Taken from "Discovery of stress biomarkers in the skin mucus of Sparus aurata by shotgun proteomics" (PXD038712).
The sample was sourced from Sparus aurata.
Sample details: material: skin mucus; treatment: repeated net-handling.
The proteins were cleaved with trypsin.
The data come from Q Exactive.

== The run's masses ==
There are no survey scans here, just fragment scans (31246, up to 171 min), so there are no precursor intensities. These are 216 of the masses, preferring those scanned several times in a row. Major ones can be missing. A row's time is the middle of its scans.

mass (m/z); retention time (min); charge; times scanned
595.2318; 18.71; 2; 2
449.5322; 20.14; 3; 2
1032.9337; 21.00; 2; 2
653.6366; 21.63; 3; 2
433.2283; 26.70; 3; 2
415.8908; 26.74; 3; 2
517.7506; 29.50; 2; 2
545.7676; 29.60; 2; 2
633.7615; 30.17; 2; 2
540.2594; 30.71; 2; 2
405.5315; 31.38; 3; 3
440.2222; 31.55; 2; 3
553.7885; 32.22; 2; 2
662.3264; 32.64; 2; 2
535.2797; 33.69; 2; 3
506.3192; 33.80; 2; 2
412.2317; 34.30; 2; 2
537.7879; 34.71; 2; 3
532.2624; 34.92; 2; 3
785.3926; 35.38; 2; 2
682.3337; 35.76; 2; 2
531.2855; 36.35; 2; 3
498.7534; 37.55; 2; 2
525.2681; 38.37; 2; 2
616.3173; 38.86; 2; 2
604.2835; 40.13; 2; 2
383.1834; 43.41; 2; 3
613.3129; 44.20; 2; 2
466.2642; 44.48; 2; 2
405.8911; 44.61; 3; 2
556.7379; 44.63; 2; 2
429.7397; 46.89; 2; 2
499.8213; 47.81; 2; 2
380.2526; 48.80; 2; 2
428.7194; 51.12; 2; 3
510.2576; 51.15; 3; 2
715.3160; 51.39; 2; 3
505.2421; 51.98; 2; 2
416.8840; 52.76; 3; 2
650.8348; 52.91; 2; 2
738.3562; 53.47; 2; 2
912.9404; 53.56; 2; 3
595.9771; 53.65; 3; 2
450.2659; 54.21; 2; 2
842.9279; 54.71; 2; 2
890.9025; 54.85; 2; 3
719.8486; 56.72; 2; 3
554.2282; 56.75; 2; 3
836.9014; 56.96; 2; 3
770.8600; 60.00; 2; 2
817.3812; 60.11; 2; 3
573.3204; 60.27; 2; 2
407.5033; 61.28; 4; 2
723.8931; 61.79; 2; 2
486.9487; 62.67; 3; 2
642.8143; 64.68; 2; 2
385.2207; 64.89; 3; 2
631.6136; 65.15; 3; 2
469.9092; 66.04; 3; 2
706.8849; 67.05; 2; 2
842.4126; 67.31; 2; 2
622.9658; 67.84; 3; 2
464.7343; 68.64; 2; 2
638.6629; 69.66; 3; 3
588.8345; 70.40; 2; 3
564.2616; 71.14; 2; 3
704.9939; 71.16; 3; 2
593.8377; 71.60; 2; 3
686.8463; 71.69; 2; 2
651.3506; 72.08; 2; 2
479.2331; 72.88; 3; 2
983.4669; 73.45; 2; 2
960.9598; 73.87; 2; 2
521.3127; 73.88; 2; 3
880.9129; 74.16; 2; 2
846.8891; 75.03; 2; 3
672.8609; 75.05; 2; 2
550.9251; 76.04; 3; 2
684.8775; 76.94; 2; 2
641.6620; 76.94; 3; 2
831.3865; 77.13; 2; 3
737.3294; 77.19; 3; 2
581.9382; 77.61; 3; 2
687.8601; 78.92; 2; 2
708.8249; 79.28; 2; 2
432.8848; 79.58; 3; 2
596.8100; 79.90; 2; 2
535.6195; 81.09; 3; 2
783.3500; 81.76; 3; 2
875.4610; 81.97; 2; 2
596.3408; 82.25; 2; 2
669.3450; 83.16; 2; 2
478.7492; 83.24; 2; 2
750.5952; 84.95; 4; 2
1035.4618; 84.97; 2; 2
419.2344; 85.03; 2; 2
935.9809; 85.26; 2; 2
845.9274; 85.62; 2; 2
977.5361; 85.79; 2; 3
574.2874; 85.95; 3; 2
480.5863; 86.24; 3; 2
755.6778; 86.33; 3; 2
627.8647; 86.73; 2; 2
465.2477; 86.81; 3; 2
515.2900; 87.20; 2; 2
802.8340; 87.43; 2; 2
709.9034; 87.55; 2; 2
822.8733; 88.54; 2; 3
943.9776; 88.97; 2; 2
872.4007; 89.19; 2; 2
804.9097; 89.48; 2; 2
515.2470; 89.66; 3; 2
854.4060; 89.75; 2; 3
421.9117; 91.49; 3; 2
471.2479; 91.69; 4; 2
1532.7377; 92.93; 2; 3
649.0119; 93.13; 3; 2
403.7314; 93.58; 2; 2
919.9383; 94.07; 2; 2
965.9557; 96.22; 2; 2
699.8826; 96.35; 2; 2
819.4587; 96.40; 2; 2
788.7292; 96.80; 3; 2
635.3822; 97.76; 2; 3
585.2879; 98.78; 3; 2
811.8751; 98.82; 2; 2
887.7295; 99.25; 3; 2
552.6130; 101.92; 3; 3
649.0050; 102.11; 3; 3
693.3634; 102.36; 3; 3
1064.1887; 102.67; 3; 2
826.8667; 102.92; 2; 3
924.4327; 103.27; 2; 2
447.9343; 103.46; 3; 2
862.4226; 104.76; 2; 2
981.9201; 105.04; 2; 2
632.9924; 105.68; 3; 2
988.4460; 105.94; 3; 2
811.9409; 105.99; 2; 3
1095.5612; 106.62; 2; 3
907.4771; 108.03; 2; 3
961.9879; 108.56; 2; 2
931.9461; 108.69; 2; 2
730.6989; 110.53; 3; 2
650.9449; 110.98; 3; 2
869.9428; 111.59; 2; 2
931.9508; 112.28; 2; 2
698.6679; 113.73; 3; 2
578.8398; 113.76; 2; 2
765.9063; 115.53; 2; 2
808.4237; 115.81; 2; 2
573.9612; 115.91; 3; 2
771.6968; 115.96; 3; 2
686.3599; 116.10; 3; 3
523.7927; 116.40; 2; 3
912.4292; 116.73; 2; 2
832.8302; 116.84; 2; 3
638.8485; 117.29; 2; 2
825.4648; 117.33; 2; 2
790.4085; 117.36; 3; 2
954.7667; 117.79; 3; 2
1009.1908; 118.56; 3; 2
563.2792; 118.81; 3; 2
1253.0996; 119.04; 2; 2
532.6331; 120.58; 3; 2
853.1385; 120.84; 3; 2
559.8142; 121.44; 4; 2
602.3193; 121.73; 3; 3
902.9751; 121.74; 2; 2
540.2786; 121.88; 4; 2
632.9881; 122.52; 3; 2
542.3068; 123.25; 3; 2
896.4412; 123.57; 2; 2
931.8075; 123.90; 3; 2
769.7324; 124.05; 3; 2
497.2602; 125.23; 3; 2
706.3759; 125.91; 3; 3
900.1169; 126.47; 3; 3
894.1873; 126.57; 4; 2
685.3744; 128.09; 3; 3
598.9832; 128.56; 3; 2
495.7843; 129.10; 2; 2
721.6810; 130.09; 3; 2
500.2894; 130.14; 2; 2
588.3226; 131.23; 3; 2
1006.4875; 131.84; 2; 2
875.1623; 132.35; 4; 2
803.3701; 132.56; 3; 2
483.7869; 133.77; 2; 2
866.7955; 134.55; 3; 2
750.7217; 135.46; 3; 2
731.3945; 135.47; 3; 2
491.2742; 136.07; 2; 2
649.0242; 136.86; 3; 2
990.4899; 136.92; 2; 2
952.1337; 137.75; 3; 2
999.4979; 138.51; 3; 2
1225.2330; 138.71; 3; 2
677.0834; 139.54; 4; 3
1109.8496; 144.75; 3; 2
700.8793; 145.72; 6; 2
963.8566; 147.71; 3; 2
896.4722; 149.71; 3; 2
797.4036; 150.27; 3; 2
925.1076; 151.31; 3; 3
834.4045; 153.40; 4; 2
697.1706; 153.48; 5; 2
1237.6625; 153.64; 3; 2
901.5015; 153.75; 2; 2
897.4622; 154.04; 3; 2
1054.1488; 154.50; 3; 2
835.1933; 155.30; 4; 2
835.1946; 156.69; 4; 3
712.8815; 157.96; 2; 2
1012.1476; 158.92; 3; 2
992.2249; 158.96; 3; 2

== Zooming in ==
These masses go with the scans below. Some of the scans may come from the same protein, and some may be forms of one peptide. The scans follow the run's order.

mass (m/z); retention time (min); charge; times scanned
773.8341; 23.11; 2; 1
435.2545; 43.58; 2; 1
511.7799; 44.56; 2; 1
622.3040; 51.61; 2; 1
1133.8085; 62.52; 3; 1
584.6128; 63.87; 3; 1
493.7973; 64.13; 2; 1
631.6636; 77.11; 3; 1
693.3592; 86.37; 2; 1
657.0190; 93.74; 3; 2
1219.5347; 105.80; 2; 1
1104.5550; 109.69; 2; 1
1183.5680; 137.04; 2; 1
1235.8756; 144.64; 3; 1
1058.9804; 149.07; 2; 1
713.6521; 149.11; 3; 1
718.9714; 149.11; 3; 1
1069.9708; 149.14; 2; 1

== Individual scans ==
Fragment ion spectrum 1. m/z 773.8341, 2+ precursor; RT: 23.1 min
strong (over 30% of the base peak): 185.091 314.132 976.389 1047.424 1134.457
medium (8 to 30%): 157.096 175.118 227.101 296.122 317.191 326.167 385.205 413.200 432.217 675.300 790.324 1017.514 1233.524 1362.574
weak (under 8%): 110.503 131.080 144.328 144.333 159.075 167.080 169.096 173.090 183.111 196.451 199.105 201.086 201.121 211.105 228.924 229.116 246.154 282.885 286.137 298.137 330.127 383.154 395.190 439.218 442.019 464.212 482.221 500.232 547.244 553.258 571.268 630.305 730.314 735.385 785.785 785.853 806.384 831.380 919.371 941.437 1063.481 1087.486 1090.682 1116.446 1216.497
Peptide call: SPEVSAGEDQDDAAR (near certain)
Protein: Caldesmon 1b (A0A671WYI9)
Interpreted peaks: 131.080 internal SA-CO | 157.096 a2 | 159.075 internal SA | 167.080 b2-H2O | 175.118 y1 | 185.091 b2 | 199.105 internal PE-CO | 201.121 internal EV-CO | 211.105 internal EV-H2O | 227.101 internal PE | 229.116 internal EV | 246.154 y2 | 286.137 a3 | 296.122 b3-H2O | 314.132 b3 | 317.191 y3 | 326.167 internal PEV | 385.205 a4 | 395.190 b4-H2O | 413.200 b4 | 432.217 y4 | 482.221 b5-H2O | 500.232 b5 | 547.244 y5 | 553.258 b6-H2O | 571.268 b6 | 675.300 y6 | 730.314 y14++ | 790.324 y7 | 919.371 y8 | 976.389 y9 | 1047.424 y10 | 1116.446 y11-H2O | 1134.457 y11 | 1216.497 y12-NH3 | 1233.524 y12 | 1362.574 y13

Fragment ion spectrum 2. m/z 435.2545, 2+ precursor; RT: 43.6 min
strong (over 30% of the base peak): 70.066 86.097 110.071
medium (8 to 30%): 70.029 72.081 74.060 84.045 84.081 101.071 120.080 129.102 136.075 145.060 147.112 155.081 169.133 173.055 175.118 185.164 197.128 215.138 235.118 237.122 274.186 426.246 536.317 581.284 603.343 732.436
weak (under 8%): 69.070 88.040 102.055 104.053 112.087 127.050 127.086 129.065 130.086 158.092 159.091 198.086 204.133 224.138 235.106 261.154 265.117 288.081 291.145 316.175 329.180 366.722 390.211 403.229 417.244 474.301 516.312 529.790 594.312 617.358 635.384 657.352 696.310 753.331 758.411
Peptide call: HPVITFR (near certain)
Protein: Adenosine deaminase (ADA, A0A671UZQ4)
Interpreted peaks: 70.066 immonium P | 72.081 immonium V | 74.060 immonium T | 86.097 immonium L/I | 110.071 immonium H | 112.087 immonium R-NH3 | 120.080 immonium F | 158.092 y1-NH3 | 169.133 internal PV-CO | 175.118 y1 | 197.128 internal PV | 215.138 internal IT | 224.138 b4++ | 235.118 b2 | 316.175 b3-H2O | 366.722 y6++ | 426.246 p-H2O++ | 536.317 y4 | 635.384 y5 | 732.436 y6

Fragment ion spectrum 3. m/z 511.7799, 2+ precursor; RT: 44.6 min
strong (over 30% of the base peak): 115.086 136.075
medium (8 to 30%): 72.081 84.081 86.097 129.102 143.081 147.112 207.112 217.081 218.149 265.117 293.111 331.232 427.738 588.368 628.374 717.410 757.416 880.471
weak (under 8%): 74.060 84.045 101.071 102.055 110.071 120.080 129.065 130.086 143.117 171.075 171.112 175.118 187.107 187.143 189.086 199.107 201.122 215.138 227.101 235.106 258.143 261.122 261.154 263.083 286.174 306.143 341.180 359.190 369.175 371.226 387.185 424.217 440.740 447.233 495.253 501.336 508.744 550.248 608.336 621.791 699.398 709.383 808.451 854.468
Peptide call: AAYESGILAK (near certain)
Protein: acetyl-CoA C-acetyltransferase (ACAT1, A0A671W2S9)
Interpreted peaks: 84.045 immonium E-H2O | 84.081 immonium K-NH3 | 86.097 immonium L/I | 102.055 immonium E | 115.086 a2 | 129.102 y1-H2O | 130.086 y1-NH3 | 136.075 immonium Y | 143.081 b2 | 143.117 internal GI-CO | 147.112 y1 | 171.112 internal GI | 201.122 y2-NH3 | 207.112 internal AY-CO | 218.149 y2 | 235.106 internal AY | 258.143 internal SGI | 265.117 internal YE-CO | 286.174 y6-NH3++ | 293.111 internal YE | 306.143 b3 | 331.232 y3 | 371.226 internal SGIL | 387.185 internal ESGI | 440.740 y8++ | 501.336 y5 | 588.368 y6 | 699.398 y7-H2O | 717.410 y7 | 880.471 y8
Likely interfering peptide: TDVTLAYNK, charge 2, m/z 512.77; its peaks: 217.081 b2 | 261.154 y2 | 424.217 y3 | 495.253 y4 | 608.336 y5 | 709.383 y6 | 808.451 y7

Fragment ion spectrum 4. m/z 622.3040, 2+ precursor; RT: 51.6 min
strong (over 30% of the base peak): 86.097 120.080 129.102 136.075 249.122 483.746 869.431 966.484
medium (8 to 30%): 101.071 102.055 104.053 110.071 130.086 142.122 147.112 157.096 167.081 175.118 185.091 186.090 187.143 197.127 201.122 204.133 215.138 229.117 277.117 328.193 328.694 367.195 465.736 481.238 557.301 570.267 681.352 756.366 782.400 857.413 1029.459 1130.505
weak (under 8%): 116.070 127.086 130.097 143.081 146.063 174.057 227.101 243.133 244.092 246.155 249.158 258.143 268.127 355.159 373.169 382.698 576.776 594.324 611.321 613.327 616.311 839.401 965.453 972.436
Peptide call: LTGDTSVMTYR (near certain)
Protein: DDB1- and CUL4-associated factor 11 (DCAF11, A0A671VPV0)
Interpreted peaks: 86.097 immonium L/I | 104.053 immonium M | 136.075 immonium Y | 175.118 y1 | 187.143 a2 | 197.127 b2-H2O | 215.138 b2 | 570.267 y4 | 756.366 y6 | 839.401 y7-H2O | 857.413 y7 | 972.436 y8 | 1029.459 y9 | 1130.505 y10
Likely interfering peptide: FEPSTSINYGK, charge 2, m/z 621.80; its peaks: 147.112 y1 | 204.133 y2 | 277.117 b2 | 367.195 y3 | 481.238 y4 | 594.324 y5 | 681.352 y6 | 782.400 y7 | 869.431 y8 | 966.484 y9

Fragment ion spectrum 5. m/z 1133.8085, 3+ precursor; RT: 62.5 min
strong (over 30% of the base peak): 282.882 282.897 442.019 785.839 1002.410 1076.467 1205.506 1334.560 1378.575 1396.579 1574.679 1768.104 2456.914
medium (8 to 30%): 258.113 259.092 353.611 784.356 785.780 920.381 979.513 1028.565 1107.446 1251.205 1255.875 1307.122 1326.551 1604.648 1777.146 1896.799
Peptide call: EPEEPREEEEAAPEGGEEAEEGVEEEEEQK (toss-up)
Protein: Caldesmon 1b (A0A671WYI9), if the peptide is right
Interpreted peaks: 259.092 internal EE | 920.381 y7 | 1002.410 y18++ | 1076.467 y9 | 1107.446 b9-H2O | 1205.506 y10 | 1334.560 y11 | 1378.575 b12-H2O | 1396.579 b12 | 1604.648 b14-H2O

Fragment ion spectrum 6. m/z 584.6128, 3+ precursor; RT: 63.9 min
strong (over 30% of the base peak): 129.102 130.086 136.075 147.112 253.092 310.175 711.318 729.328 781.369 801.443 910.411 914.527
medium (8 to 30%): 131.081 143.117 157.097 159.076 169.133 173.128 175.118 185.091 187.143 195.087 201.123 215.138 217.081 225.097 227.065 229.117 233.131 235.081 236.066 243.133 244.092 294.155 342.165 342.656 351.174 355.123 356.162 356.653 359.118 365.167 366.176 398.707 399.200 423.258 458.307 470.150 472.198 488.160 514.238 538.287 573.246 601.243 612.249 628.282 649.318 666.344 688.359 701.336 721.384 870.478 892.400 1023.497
Peptide call: VGHGYNTLEDQDLYK (near certain)
Protein: Adenosine deaminase (ADA, A0A671UZQ4)
Interpreted peaks: 129.102 a2 | 130.086 y1-NH3 | 136.075 immonium Y | 147.112 y1 | 157.097 b2 | 187.143 internal TL-CO | 195.087 internal GH | 201.123 internal DL-CO | 215.138 internal TL | 229.117 internal DL | 243.133 internal LE | 244.092 internal DQ | 294.155 b3 | 310.175 y2 | 351.174 b4 | 356.162 b7-H2O++ | 356.653 b7-NH3++ | 359.118 internal DQD | 365.167 b7++ | 423.258 y3 | 488.160 internal EDQD | 514.238 b5 | 538.287 y4 | 628.282 b6 | 649.318 y5-NH3 | 666.344 y5 | 701.336 a7 | 711.318 b7-H2O | 729.328 b7 | 781.369 y6 | 892.400 y7-H2O | 910.411 y7 | 1023.497 y8

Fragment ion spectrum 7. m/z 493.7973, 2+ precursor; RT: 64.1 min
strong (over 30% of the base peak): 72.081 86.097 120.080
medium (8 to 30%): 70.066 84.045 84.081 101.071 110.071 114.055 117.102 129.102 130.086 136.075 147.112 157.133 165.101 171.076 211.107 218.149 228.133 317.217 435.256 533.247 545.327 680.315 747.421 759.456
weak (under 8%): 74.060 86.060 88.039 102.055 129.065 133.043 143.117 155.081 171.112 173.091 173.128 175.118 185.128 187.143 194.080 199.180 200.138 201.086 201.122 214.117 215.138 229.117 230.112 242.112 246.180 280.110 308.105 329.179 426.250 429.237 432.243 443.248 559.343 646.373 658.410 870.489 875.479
Peptide call: VQTILDVAK (near certain)
Protein: Adenosine deaminase (ADA, A0A671UZQ4)
Interpreted peaks: 72.081 immonium V | 74.060 immonium T | 84.045 immonium Q-NH3 | 84.081 immonium K-NH3 | 86.097 immonium L/I | 88.039 immonium D | 101.071 immonium Q | 129.102 y1-H2O | 130.086 y1-NH3 | 143.117 internal VA-CO | 147.112 y1 | 171.112 internal VA | 187.143 internal TI-CO | 200.138 a2 | 201.122 y2-NH3 | 211.107 b2-NH3 | 215.138 internal TI | 218.149 y2 | 228.133 b2 | 229.117 internal LD | 230.112 internal QT | 317.217 y3 | 329.179 b3 | 432.243 y4 | 435.256 y8-H2O++ | 443.248 internal TILD | 545.327 y5 | 658.410 y6 | 759.456 y7 | 870.489 y8-NH3

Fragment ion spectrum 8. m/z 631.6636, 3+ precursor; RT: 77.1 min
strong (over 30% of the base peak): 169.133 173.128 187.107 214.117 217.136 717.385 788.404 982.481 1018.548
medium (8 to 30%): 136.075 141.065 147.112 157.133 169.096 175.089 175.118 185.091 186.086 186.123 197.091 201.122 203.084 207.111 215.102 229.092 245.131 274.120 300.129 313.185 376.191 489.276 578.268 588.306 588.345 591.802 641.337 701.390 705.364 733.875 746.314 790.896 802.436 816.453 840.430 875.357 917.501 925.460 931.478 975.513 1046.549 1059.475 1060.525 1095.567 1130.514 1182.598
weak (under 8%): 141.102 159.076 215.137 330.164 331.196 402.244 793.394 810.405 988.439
Peptide call: VNVNGGAVSLGHPIGMSGAR (near certain)
Protein: acetyl-CoA C-acetyltransferase (ACAT1, A0A671W2S9)
Interpreted peaks: 175.118 y1 | 186.086 internal GGA | 186.123 a2 | 197.091 b2-NH3 | 214.117 b2 | 229.092 internal NGG | 300.129 internal NGGA | 313.185 b3 | 578.268 y6 | 591.802 y12++ | 641.337 y13++ | 705.364 y15++ | 733.875 y16++ | 788.404 y8 | 790.896 y17++ | 840.430 y18++ | 925.460 y9 | 982.481 y10 | 1095.567 y11 | 1182.598 y12
Likely interfering peptide: LMTTVEVLNSR, charge 2, m/z 631.84; its peaks: 245.131 b2 | 376.191 y3 | 489.276 y4 | 588.345 y5 | 717.385 y6 | 816.453 y7 | 917.501 y8 | 1018.548 y9

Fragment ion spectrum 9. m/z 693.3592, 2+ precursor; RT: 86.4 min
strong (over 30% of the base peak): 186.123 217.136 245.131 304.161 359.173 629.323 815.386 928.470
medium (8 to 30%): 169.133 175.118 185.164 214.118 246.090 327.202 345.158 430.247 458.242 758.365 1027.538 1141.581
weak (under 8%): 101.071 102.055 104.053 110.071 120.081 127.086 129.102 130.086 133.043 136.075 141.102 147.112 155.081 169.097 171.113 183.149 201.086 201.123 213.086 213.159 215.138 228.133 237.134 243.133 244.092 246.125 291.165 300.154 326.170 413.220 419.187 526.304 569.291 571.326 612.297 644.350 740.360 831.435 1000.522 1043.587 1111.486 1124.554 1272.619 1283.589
Peptide call: IMNVIGEPIDER (near certain)
Protein: ATP synthase subunit beta (ATP5F1B, A0A671YXY2)
Interpreted peaks: 102.055 immonium E | 104.053 immonium M | 171.113 internal IG | 175.118 y1 | 185.164 internal VI-CO | 186.123 internal NV-CO | 213.159 internal VI | 214.118 internal NV | 217.136 a2 | 245.131 b2 | 246.090 internal MN | 300.154 internal IGE | 304.161 y2 | 326.170 internal PID | 327.202 internal NVI | 345.158 internal MNV | 359.173 b3 | 419.187 y3 | 430.247 a4 | 458.242 b4 | 571.326 b5 | 612.297 y5-NH3 | 629.323 y5 | 740.360 b7-NH3 | 758.365 y6 | 815.386 y7 | 928.470 y8 | 1027.538 y9 | 1124.554 y10-NH3 | 1141.581 y10 | 1272.619 y11

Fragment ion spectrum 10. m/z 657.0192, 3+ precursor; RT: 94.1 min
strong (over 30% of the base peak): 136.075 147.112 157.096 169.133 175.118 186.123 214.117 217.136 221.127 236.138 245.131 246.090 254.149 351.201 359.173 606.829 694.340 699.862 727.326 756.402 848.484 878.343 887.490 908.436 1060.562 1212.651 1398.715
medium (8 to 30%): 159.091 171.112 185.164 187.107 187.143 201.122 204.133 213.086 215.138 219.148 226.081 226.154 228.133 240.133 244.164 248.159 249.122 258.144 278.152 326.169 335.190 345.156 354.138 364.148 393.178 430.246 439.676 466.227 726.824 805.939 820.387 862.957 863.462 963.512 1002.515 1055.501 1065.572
Relative to scan 9, this peptide measures about 583.33 Da heavier. Recurring here: scan 9's b2 and b3. Shifted by that mass: scan 9's y2 to 887.490 (y8 here), y3 to 1002.515 (y9 here), y5 to 1212.651 (y11 here), y7 to 1398.715 (y13 here).
Peptide call: IMNVIGEPIDERGPISTK (near certain)
Protein: ATP synthase subunit beta (ATP5F1B, A0A671YXY2)
Interpreted peaks: 147.112 y1 | 217.136 a2 | 245.131 b2 | 248.159 y2 | 326.169 internal PID | 335.190 y3 | 345.156 internal MNV | 359.173 b3 | 606.829 y11++ | 699.862 y13++ | 756.402 y14++ | 805.939 y15++ | 862.957 y16++ | 863.462 y16++ iso1 | 887.490 y8 | 1002.515 y9 | 1212.651 y11 | 1398.715 y13

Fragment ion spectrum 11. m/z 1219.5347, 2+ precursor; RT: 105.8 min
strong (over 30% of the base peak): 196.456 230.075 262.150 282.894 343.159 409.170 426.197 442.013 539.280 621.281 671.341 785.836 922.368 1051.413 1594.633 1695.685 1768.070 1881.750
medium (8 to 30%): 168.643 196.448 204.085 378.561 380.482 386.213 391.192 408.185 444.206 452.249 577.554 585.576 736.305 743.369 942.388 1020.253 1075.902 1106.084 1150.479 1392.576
Peptide call: DNLTLWTSDNQVEGEDTEESR (near certain)
Protein: Tyrosine 3-monooxygenase/tryptophan 5-monooxygenase activation protein, beta polypeptide like (LOC115567184, A0A671V5M6)
Interpreted peaks: 230.075 b2 | 262.150 y2 | 343.159 b3 | 391.192 y3 | 426.197 b4-H2O | 444.206 b4 | 539.280 b5-H2O | 621.281 y5 | 736.305 y6 | 743.369 b6 | 922.368 y8 | 1051.413 y9 | 1150.479 y10 | 1392.576 y12 | 1594.633 y14 | 1695.685 y15 | 1881.750 y16

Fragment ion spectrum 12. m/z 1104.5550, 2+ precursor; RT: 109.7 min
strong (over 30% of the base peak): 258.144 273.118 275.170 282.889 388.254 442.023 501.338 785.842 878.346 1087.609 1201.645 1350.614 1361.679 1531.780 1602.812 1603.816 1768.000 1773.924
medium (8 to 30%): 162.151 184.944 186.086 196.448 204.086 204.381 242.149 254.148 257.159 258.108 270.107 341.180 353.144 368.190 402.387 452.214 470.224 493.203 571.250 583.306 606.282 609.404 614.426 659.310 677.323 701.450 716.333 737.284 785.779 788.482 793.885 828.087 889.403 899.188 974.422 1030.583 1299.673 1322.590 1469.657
Peptide call: SGQYGLAGIC[Carbamidomethyl]NGGGGASSILIQK (near certain)
Protein: acetyl-CoA C-acetyltransferase (ACAT1, A0A671W2S9)
Interpreted peaks: 186.086 internal GQ | 242.149 internal IQ | 257.159 y2-H2O | 258.144 y2-NH3 | 273.118 b3 | 275.170 y2 | 388.254 y3 | 493.203 b5 | 501.338 y4 | 606.282 b6 | 614.426 y5 | 659.310 b7-H2O | 677.323 b7 | 701.450 y6 | 716.333 b8-H2O | 788.482 y7 | 1030.583 y11 | 1087.609 y12 | 1201.645 y13 | 1361.679 y14 | 1531.780 y16 | 1602.812 y17 | 1603.816 y17 iso1

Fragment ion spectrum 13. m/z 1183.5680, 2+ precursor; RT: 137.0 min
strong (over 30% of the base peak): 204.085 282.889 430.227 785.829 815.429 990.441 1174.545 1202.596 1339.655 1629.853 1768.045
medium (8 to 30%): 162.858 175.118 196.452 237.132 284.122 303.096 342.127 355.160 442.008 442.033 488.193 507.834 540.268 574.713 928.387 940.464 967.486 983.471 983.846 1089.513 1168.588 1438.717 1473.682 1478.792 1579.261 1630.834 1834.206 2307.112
Peptide call: EGDVSPDEVVHLVNEGLSEGER (very likely)
Protein: Adenosine deaminase (ADA, A0A671UZQ4)
Interpreted peaks: 175.118 y1 | 342.127 internal PDE | 488.193 b5 | 928.387 b9 | 983.471 y18++ | 990.441 y9 | 1089.513 y10 | 1174.545 p-H2O++ | 1202.596 y11 | 1339.655 y12 | 1438.717 y13 | 1473.682 b14-NH3

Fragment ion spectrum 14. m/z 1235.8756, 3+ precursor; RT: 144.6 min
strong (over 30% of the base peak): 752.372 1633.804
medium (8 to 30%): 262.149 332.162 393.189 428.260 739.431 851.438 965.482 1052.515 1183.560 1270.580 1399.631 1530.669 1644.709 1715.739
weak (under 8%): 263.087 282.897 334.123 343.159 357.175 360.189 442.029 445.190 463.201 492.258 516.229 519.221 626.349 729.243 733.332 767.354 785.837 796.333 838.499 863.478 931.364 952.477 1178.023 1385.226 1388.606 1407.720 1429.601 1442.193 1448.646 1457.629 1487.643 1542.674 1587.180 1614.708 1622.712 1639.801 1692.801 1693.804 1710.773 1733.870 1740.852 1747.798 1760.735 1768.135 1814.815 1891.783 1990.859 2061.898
Peptide call: SIMMAAQSLMC[Carbamidomethyl]GHQDVMVAGGMESMSNVPYVMSR (near certain)
Protein: acetyl-CoA C-acetyltransferase (ACAT1, A0A671W2S9)
Interpreted peaks: 262.149 y2 | 263.087 internal MM | 332.162 b3 | 334.123 internal MMA | 343.159 internal QDV | 360.189 internal VPY | 393.189 y3 | 445.190 b4-H2O | 463.201 b4 | 492.258 y4 | 516.229 b5-H2O | 733.332 b7 | 752.372 y6 | 785.837 y14-NH3++ | 851.438 y7 | 965.482 y8 | 1052.515 y9 | 1183.560 y10 | 1270.580 y11 | 1399.631 y12 | 1530.669 y13 | 1644.709 y15 | 1715.739 y16 | 1760.735 b16 | 1814.815 y17 | 1891.783 b17 | 1990.859 b18 | 2061.898 b19

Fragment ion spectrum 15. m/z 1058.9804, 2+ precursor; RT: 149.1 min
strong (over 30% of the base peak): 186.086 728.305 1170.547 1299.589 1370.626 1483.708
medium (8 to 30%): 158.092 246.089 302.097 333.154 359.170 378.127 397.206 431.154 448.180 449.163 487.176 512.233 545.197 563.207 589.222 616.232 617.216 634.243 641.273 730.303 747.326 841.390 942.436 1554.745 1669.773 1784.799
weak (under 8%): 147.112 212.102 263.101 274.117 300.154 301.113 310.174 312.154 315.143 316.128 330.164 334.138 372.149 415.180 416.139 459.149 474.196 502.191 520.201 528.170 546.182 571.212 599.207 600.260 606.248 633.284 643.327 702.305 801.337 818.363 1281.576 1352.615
Peptide call: NAFDDAIAELDTLSEDSYK (near certain)
Protein: Tyrosine 3-monooxygenase/tryptophan 5-monooxygenase activation protein, beta polypeptide like (LOC115567184, A0A671V5M6)
Interpreted peaks: 147.112 y1 | 158.092 a2 | 186.086 b2 | 263.101 internal FD | 300.154 internal DAI | 302.097 internal DDA | 310.174 y2 | 312.154 internal LDT-H2O | 315.143 b3-H2O | 316.128 b3-NH3 | 330.164 internal LDT | 333.154 b3 | 334.138 internal AFD | 378.127 internal FDD | 397.206 y3 | 415.180 internal DDAI | 431.154 b4-NH3 | 448.180 b4 | 449.163 internal AFDD | 512.233 y4 | 545.197 b5-H2O | 546.182 b5-NH3 | 563.207 b5 | 606.248 a6 | 616.232 b6-H2O | 617.216 b6-NH3 | 634.243 b6 | 641.273 y5 | 728.305 y6 | 730.303 b7-NH3 | 747.326 b7 | 801.337 b8-NH3 | 818.363 b8 | 841.390 y7 | 942.436 y8 | 1170.547 y10 | 1281.576 y11-H2O | 1299.589 y11 | 1352.615 y12-H2O | 1370.626 y12 | 1483.708 y13 | 1554.745 y14 | 1669.773 y15 | 1784.799 y16

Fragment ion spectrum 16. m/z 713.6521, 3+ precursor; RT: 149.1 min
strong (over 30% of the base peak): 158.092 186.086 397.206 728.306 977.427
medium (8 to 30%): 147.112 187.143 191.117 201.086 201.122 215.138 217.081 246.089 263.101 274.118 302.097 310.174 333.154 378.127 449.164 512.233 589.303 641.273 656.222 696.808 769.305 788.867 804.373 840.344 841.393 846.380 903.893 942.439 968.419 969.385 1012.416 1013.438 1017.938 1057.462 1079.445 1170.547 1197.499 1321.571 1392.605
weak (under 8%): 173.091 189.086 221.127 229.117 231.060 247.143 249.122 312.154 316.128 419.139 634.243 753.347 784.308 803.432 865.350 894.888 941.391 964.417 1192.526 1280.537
Against scan 15, this peptide measures about 21.99 Da heavier. Shared peaks include scan 15's y2, y3, y4, y5, y6, y7, y8 and y10. Moved by the same mass: that scan's y11 to 1321.571, y12 to 1392.605.
Peptide call: NAFDDAIAELDTLSEDSYK with a sodium ion in place of a proton (+21.982 Da) (unlocalised) (very likely)
Protein: Tyrosine 3-monooxygenase/tryptophan 5-monooxygenase activation protein, beta polypeptide like (LOC115567184, A0A671V5M6)
Interpreted peaks: 147.112 y1 | 158.092 a2 | 186.086 b2 | 187.143 internal TL-CO | 189.086 internal DT-CO | 201.122 internal LS | 215.138 internal TL | 217.081 internal DT | 229.117 internal LD | 231.060 internal DD | 263.101 internal FD | 302.097 internal DDA | 310.174 y2 | 316.128 b3-NH3 | 333.154 b3 | 378.127 internal FDD | 397.206 y3 | 419.139 internal SEDS | 449.164 internal AFDD | 512.233 y4 | 634.243 b6 | 641.273 y5 | 696.808 y12++ | 728.306 y6 | 753.347 y13++ | 788.867 y14++ | 841.393 y7 | 846.380 y15++ | 894.888 y16-H2O++ | 903.893 y16++ | 941.391 a9 | 942.439 y8 | 968.419 y17-H2O++ | 969.385 b9 | 977.427 y17++ | 1057.462 y9 | 1170.547 y10 | 1197.499 b11 | 1280.537 b12-H2O | 1321.571 y11 | 1392.605 y12

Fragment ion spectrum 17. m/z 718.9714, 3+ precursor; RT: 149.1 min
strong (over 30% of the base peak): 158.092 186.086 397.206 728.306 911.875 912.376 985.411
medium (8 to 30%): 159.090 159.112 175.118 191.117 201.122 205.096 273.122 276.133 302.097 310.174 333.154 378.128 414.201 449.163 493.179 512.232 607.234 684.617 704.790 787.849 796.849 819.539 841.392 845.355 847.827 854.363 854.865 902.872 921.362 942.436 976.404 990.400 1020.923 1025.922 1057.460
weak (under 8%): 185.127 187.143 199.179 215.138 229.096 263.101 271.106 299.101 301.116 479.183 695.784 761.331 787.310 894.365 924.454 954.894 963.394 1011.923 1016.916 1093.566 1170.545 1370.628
Against scan 15, the neutral mass is about 37.95 Da heavier. Recurring here: that scan's b3, y2, y3, y4, y6, y7, y8 and y10.
Peptide call: NAFDDAIAELDTLSEDSYK plus a calcium ion in place of two protons (+37.947 Da), site not determined (very likely)
Protein: Tyrosine 3-monooxygenase/tryptophan 5-monooxygenase activation protein, beta polypeptide like (LOC115567184, A0A671V5M6)
Interpreted peaks: 158.092 a2 | 185.127 internal AI | 186.086 b2 | 187.143 internal TL-CO | 201.122 internal LS | 215.138 internal TL | 263.101 internal FD | 302.097 internal DDA | 310.174 y2 | 333.154 b3 | 378.128 internal FDD | 397.206 y3 | 449.163 internal AFDD | 512.232 y4 | 695.784 y12-H2O++ | 704.790 y12++ | 728.306 y6 | 761.331 y13++ | 787.849 y14-H2O++ | 796.849 y14++ | 841.392 y7 | 845.355 y15-H2O++ | 854.363 y15++ | 854.865 y15++ iso1 | 902.872 y16-H2O++ | 911.875 y16++ | 912.376 y16++ iso1 | 942.436 y8 | 976.404 y17-H2O++ | 985.411 y17++ | 1011.923 y18-H2O++ | 1020.923 y18++ | 1057.460 y9 | 1170.545 y10

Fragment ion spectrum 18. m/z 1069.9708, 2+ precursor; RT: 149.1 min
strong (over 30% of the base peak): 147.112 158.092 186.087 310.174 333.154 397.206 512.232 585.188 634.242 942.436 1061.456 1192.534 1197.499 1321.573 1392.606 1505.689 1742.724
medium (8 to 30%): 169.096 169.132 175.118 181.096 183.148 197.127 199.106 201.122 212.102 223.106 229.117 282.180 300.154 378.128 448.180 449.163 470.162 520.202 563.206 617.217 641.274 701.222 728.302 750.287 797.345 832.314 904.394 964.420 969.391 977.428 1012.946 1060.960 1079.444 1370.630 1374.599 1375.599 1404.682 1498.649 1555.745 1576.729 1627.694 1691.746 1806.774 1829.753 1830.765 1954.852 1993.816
The same neutral mass as scan 16, in a different charge state and at about the same time. The peaks in common include scan 16's y3, y4, y5, y6, y8, y11, y12 and y17++.
Peptide call: NAFDDAIAELDTLSEDSYK plus a sodium ion in place of a proton (+21.982 Da), site not determined (very likely)
Protein: Tyrosine 3-monooxygenase/tryptophan 5-monooxygenase activation protein, beta polypeptide like (LOC115567184, A0A671V5M6)
Interpreted peaks: 147.112 y1 | 158.092 a2 | 186.087 b2 | 201.122 internal LS | 229.117 internal LD | 300.154 internal DAI | 310.174 y2 | 333.154 b3 | 378.128 internal FDD | 397.206 y3 | 448.180 b4 | 449.163 internal AFDD | 512.232 y4 | 563.206 b5 | 617.217 b6-NH3 | 634.242 b6 | 641.274 y5 | 728.302 y6 | 942.436 y8 | 969.391 b9 | 977.428 y17++ | 1012.946 y18++ | 1060.960 p-H2O++ | 1061.456 p-NH3++ | 1197.499 b11 | 1321.573 y11 | 1374.599 y12-H2O | 1375.599 y12-H2O iso1 | 1392.606 y12 | 1498.649 b14 | 1505.689 y13 | 1576.729 y14 | 1627.694 b15 | 1691.746 y15 | 1742.724 b16 | 1806.774 y16 | 1829.753 b17 | 1830.765 b17 iso1

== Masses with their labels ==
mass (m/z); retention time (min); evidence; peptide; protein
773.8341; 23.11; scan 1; SPEVSAGEDQDDAAR; Caldesmon 1b (A0A671WYI9)
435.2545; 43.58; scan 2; HPVITFR; ADA
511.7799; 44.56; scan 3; AAYESGILAK; ACAT1
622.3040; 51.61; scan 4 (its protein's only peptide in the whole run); LTGDTSVMTYR; DCAF11 (rests on one peptide)
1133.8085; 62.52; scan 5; EPEEPREEEEAAPEGGEEAEEGVEEEEEQK (uncertain); Caldesmon 1b (A0A671WYI9), if the peptide is right
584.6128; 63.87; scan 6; VGHGYNTLEDQDLYK; ADA
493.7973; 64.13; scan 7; VQTILDVAK; ADA
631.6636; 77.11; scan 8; VNVNGGAVSLGHPIGMSGAR; ACAT1
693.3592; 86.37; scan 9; IMNVIGEPIDER; ATP5F1B
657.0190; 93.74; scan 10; IMNVIGEPIDERGPISTK; ATP5F1B
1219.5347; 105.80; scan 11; DNLTLWTSDNQVEGEDTEESR; Tyrosine 3-monooxygenase/tryptophan 5-monooxygenase activation protein, beta polypeptide like (A0A671V5M6)
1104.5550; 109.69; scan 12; SGQYGLAGIC[Carbamidomethyl]NGGGGASSILIQK; ACAT1
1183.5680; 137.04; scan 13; EGDVSPDEVVHLVNEGLSEGER; ADA
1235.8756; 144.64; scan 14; SIMMAAQSLMC[Carbamidomethyl]GHQDVMVAGGMESMSNVPYVMSR; ACAT1
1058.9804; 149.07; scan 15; NAFDDAIAELDTLSEDSYK; Tyrosine 3-monooxygenase/tryptophan 5-monooxygenase activation protein, beta polypeptide like (A0A671V5M6)
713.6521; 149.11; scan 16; NAFDDAIAELDTLSEDSYK plus a sodium ion in place of a proton (+21.982 Da), site not determined; Tyrosine 3-monooxygenase/tryptophan 5-monooxygenase activation protein, beta polypeptide like (A0A671V5M6)
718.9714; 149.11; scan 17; NAFDDAIAELDTLSEDSYK and a calcium ion in place of two protons (+37.947 Da), position not fixed by the fragments; Tyrosine 3-monooxygenase/tryptophan 5-monooxygenase activation protein, beta polypeptide like (A0A671V5M6)
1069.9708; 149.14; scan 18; NAFDDAIAELDTLSEDSYK, carrying a sodium ion in place of a proton (+21.982 Da) at an undetermined site; Tyrosine 3-monooxygenase/tryptophan 5-monooxygenase activation protein, beta polypeptide like (A0A671V5M6)

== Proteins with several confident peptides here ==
- Scans 2, 6, 7 and 13: 4 peptides of Adenosine deaminase (ADA, A0A671UZQ4). These scans cover residues 97-105, 194-215, 308-322 and 351-357 of its 432 residues.
- Scans 3, 8, 12 and 14: 4 peptides of acetyl-CoA C-acetyltransferase (ACAT1, A0A671W2S9). These scans cover residues 125-158, 217-226, 367-386 and 397-419 of its 420 residues.
- Scans 9 and 10: 2 peptides of ATP synthase subunit beta (ATP5F1B, A0A671YXY2). These scans cover residues 157-174 of its 541 residues.
- Scans 11, 15, 16, 17 and 18: 2 peptides of Tyrosine 3-monooxygenase/tryptophan 5-monooxygenase activation protein, beta polypeptide like (LOC115567184, A0A671V5M6). These scans cover residues 198-216 and 227-247 of its 248 residues.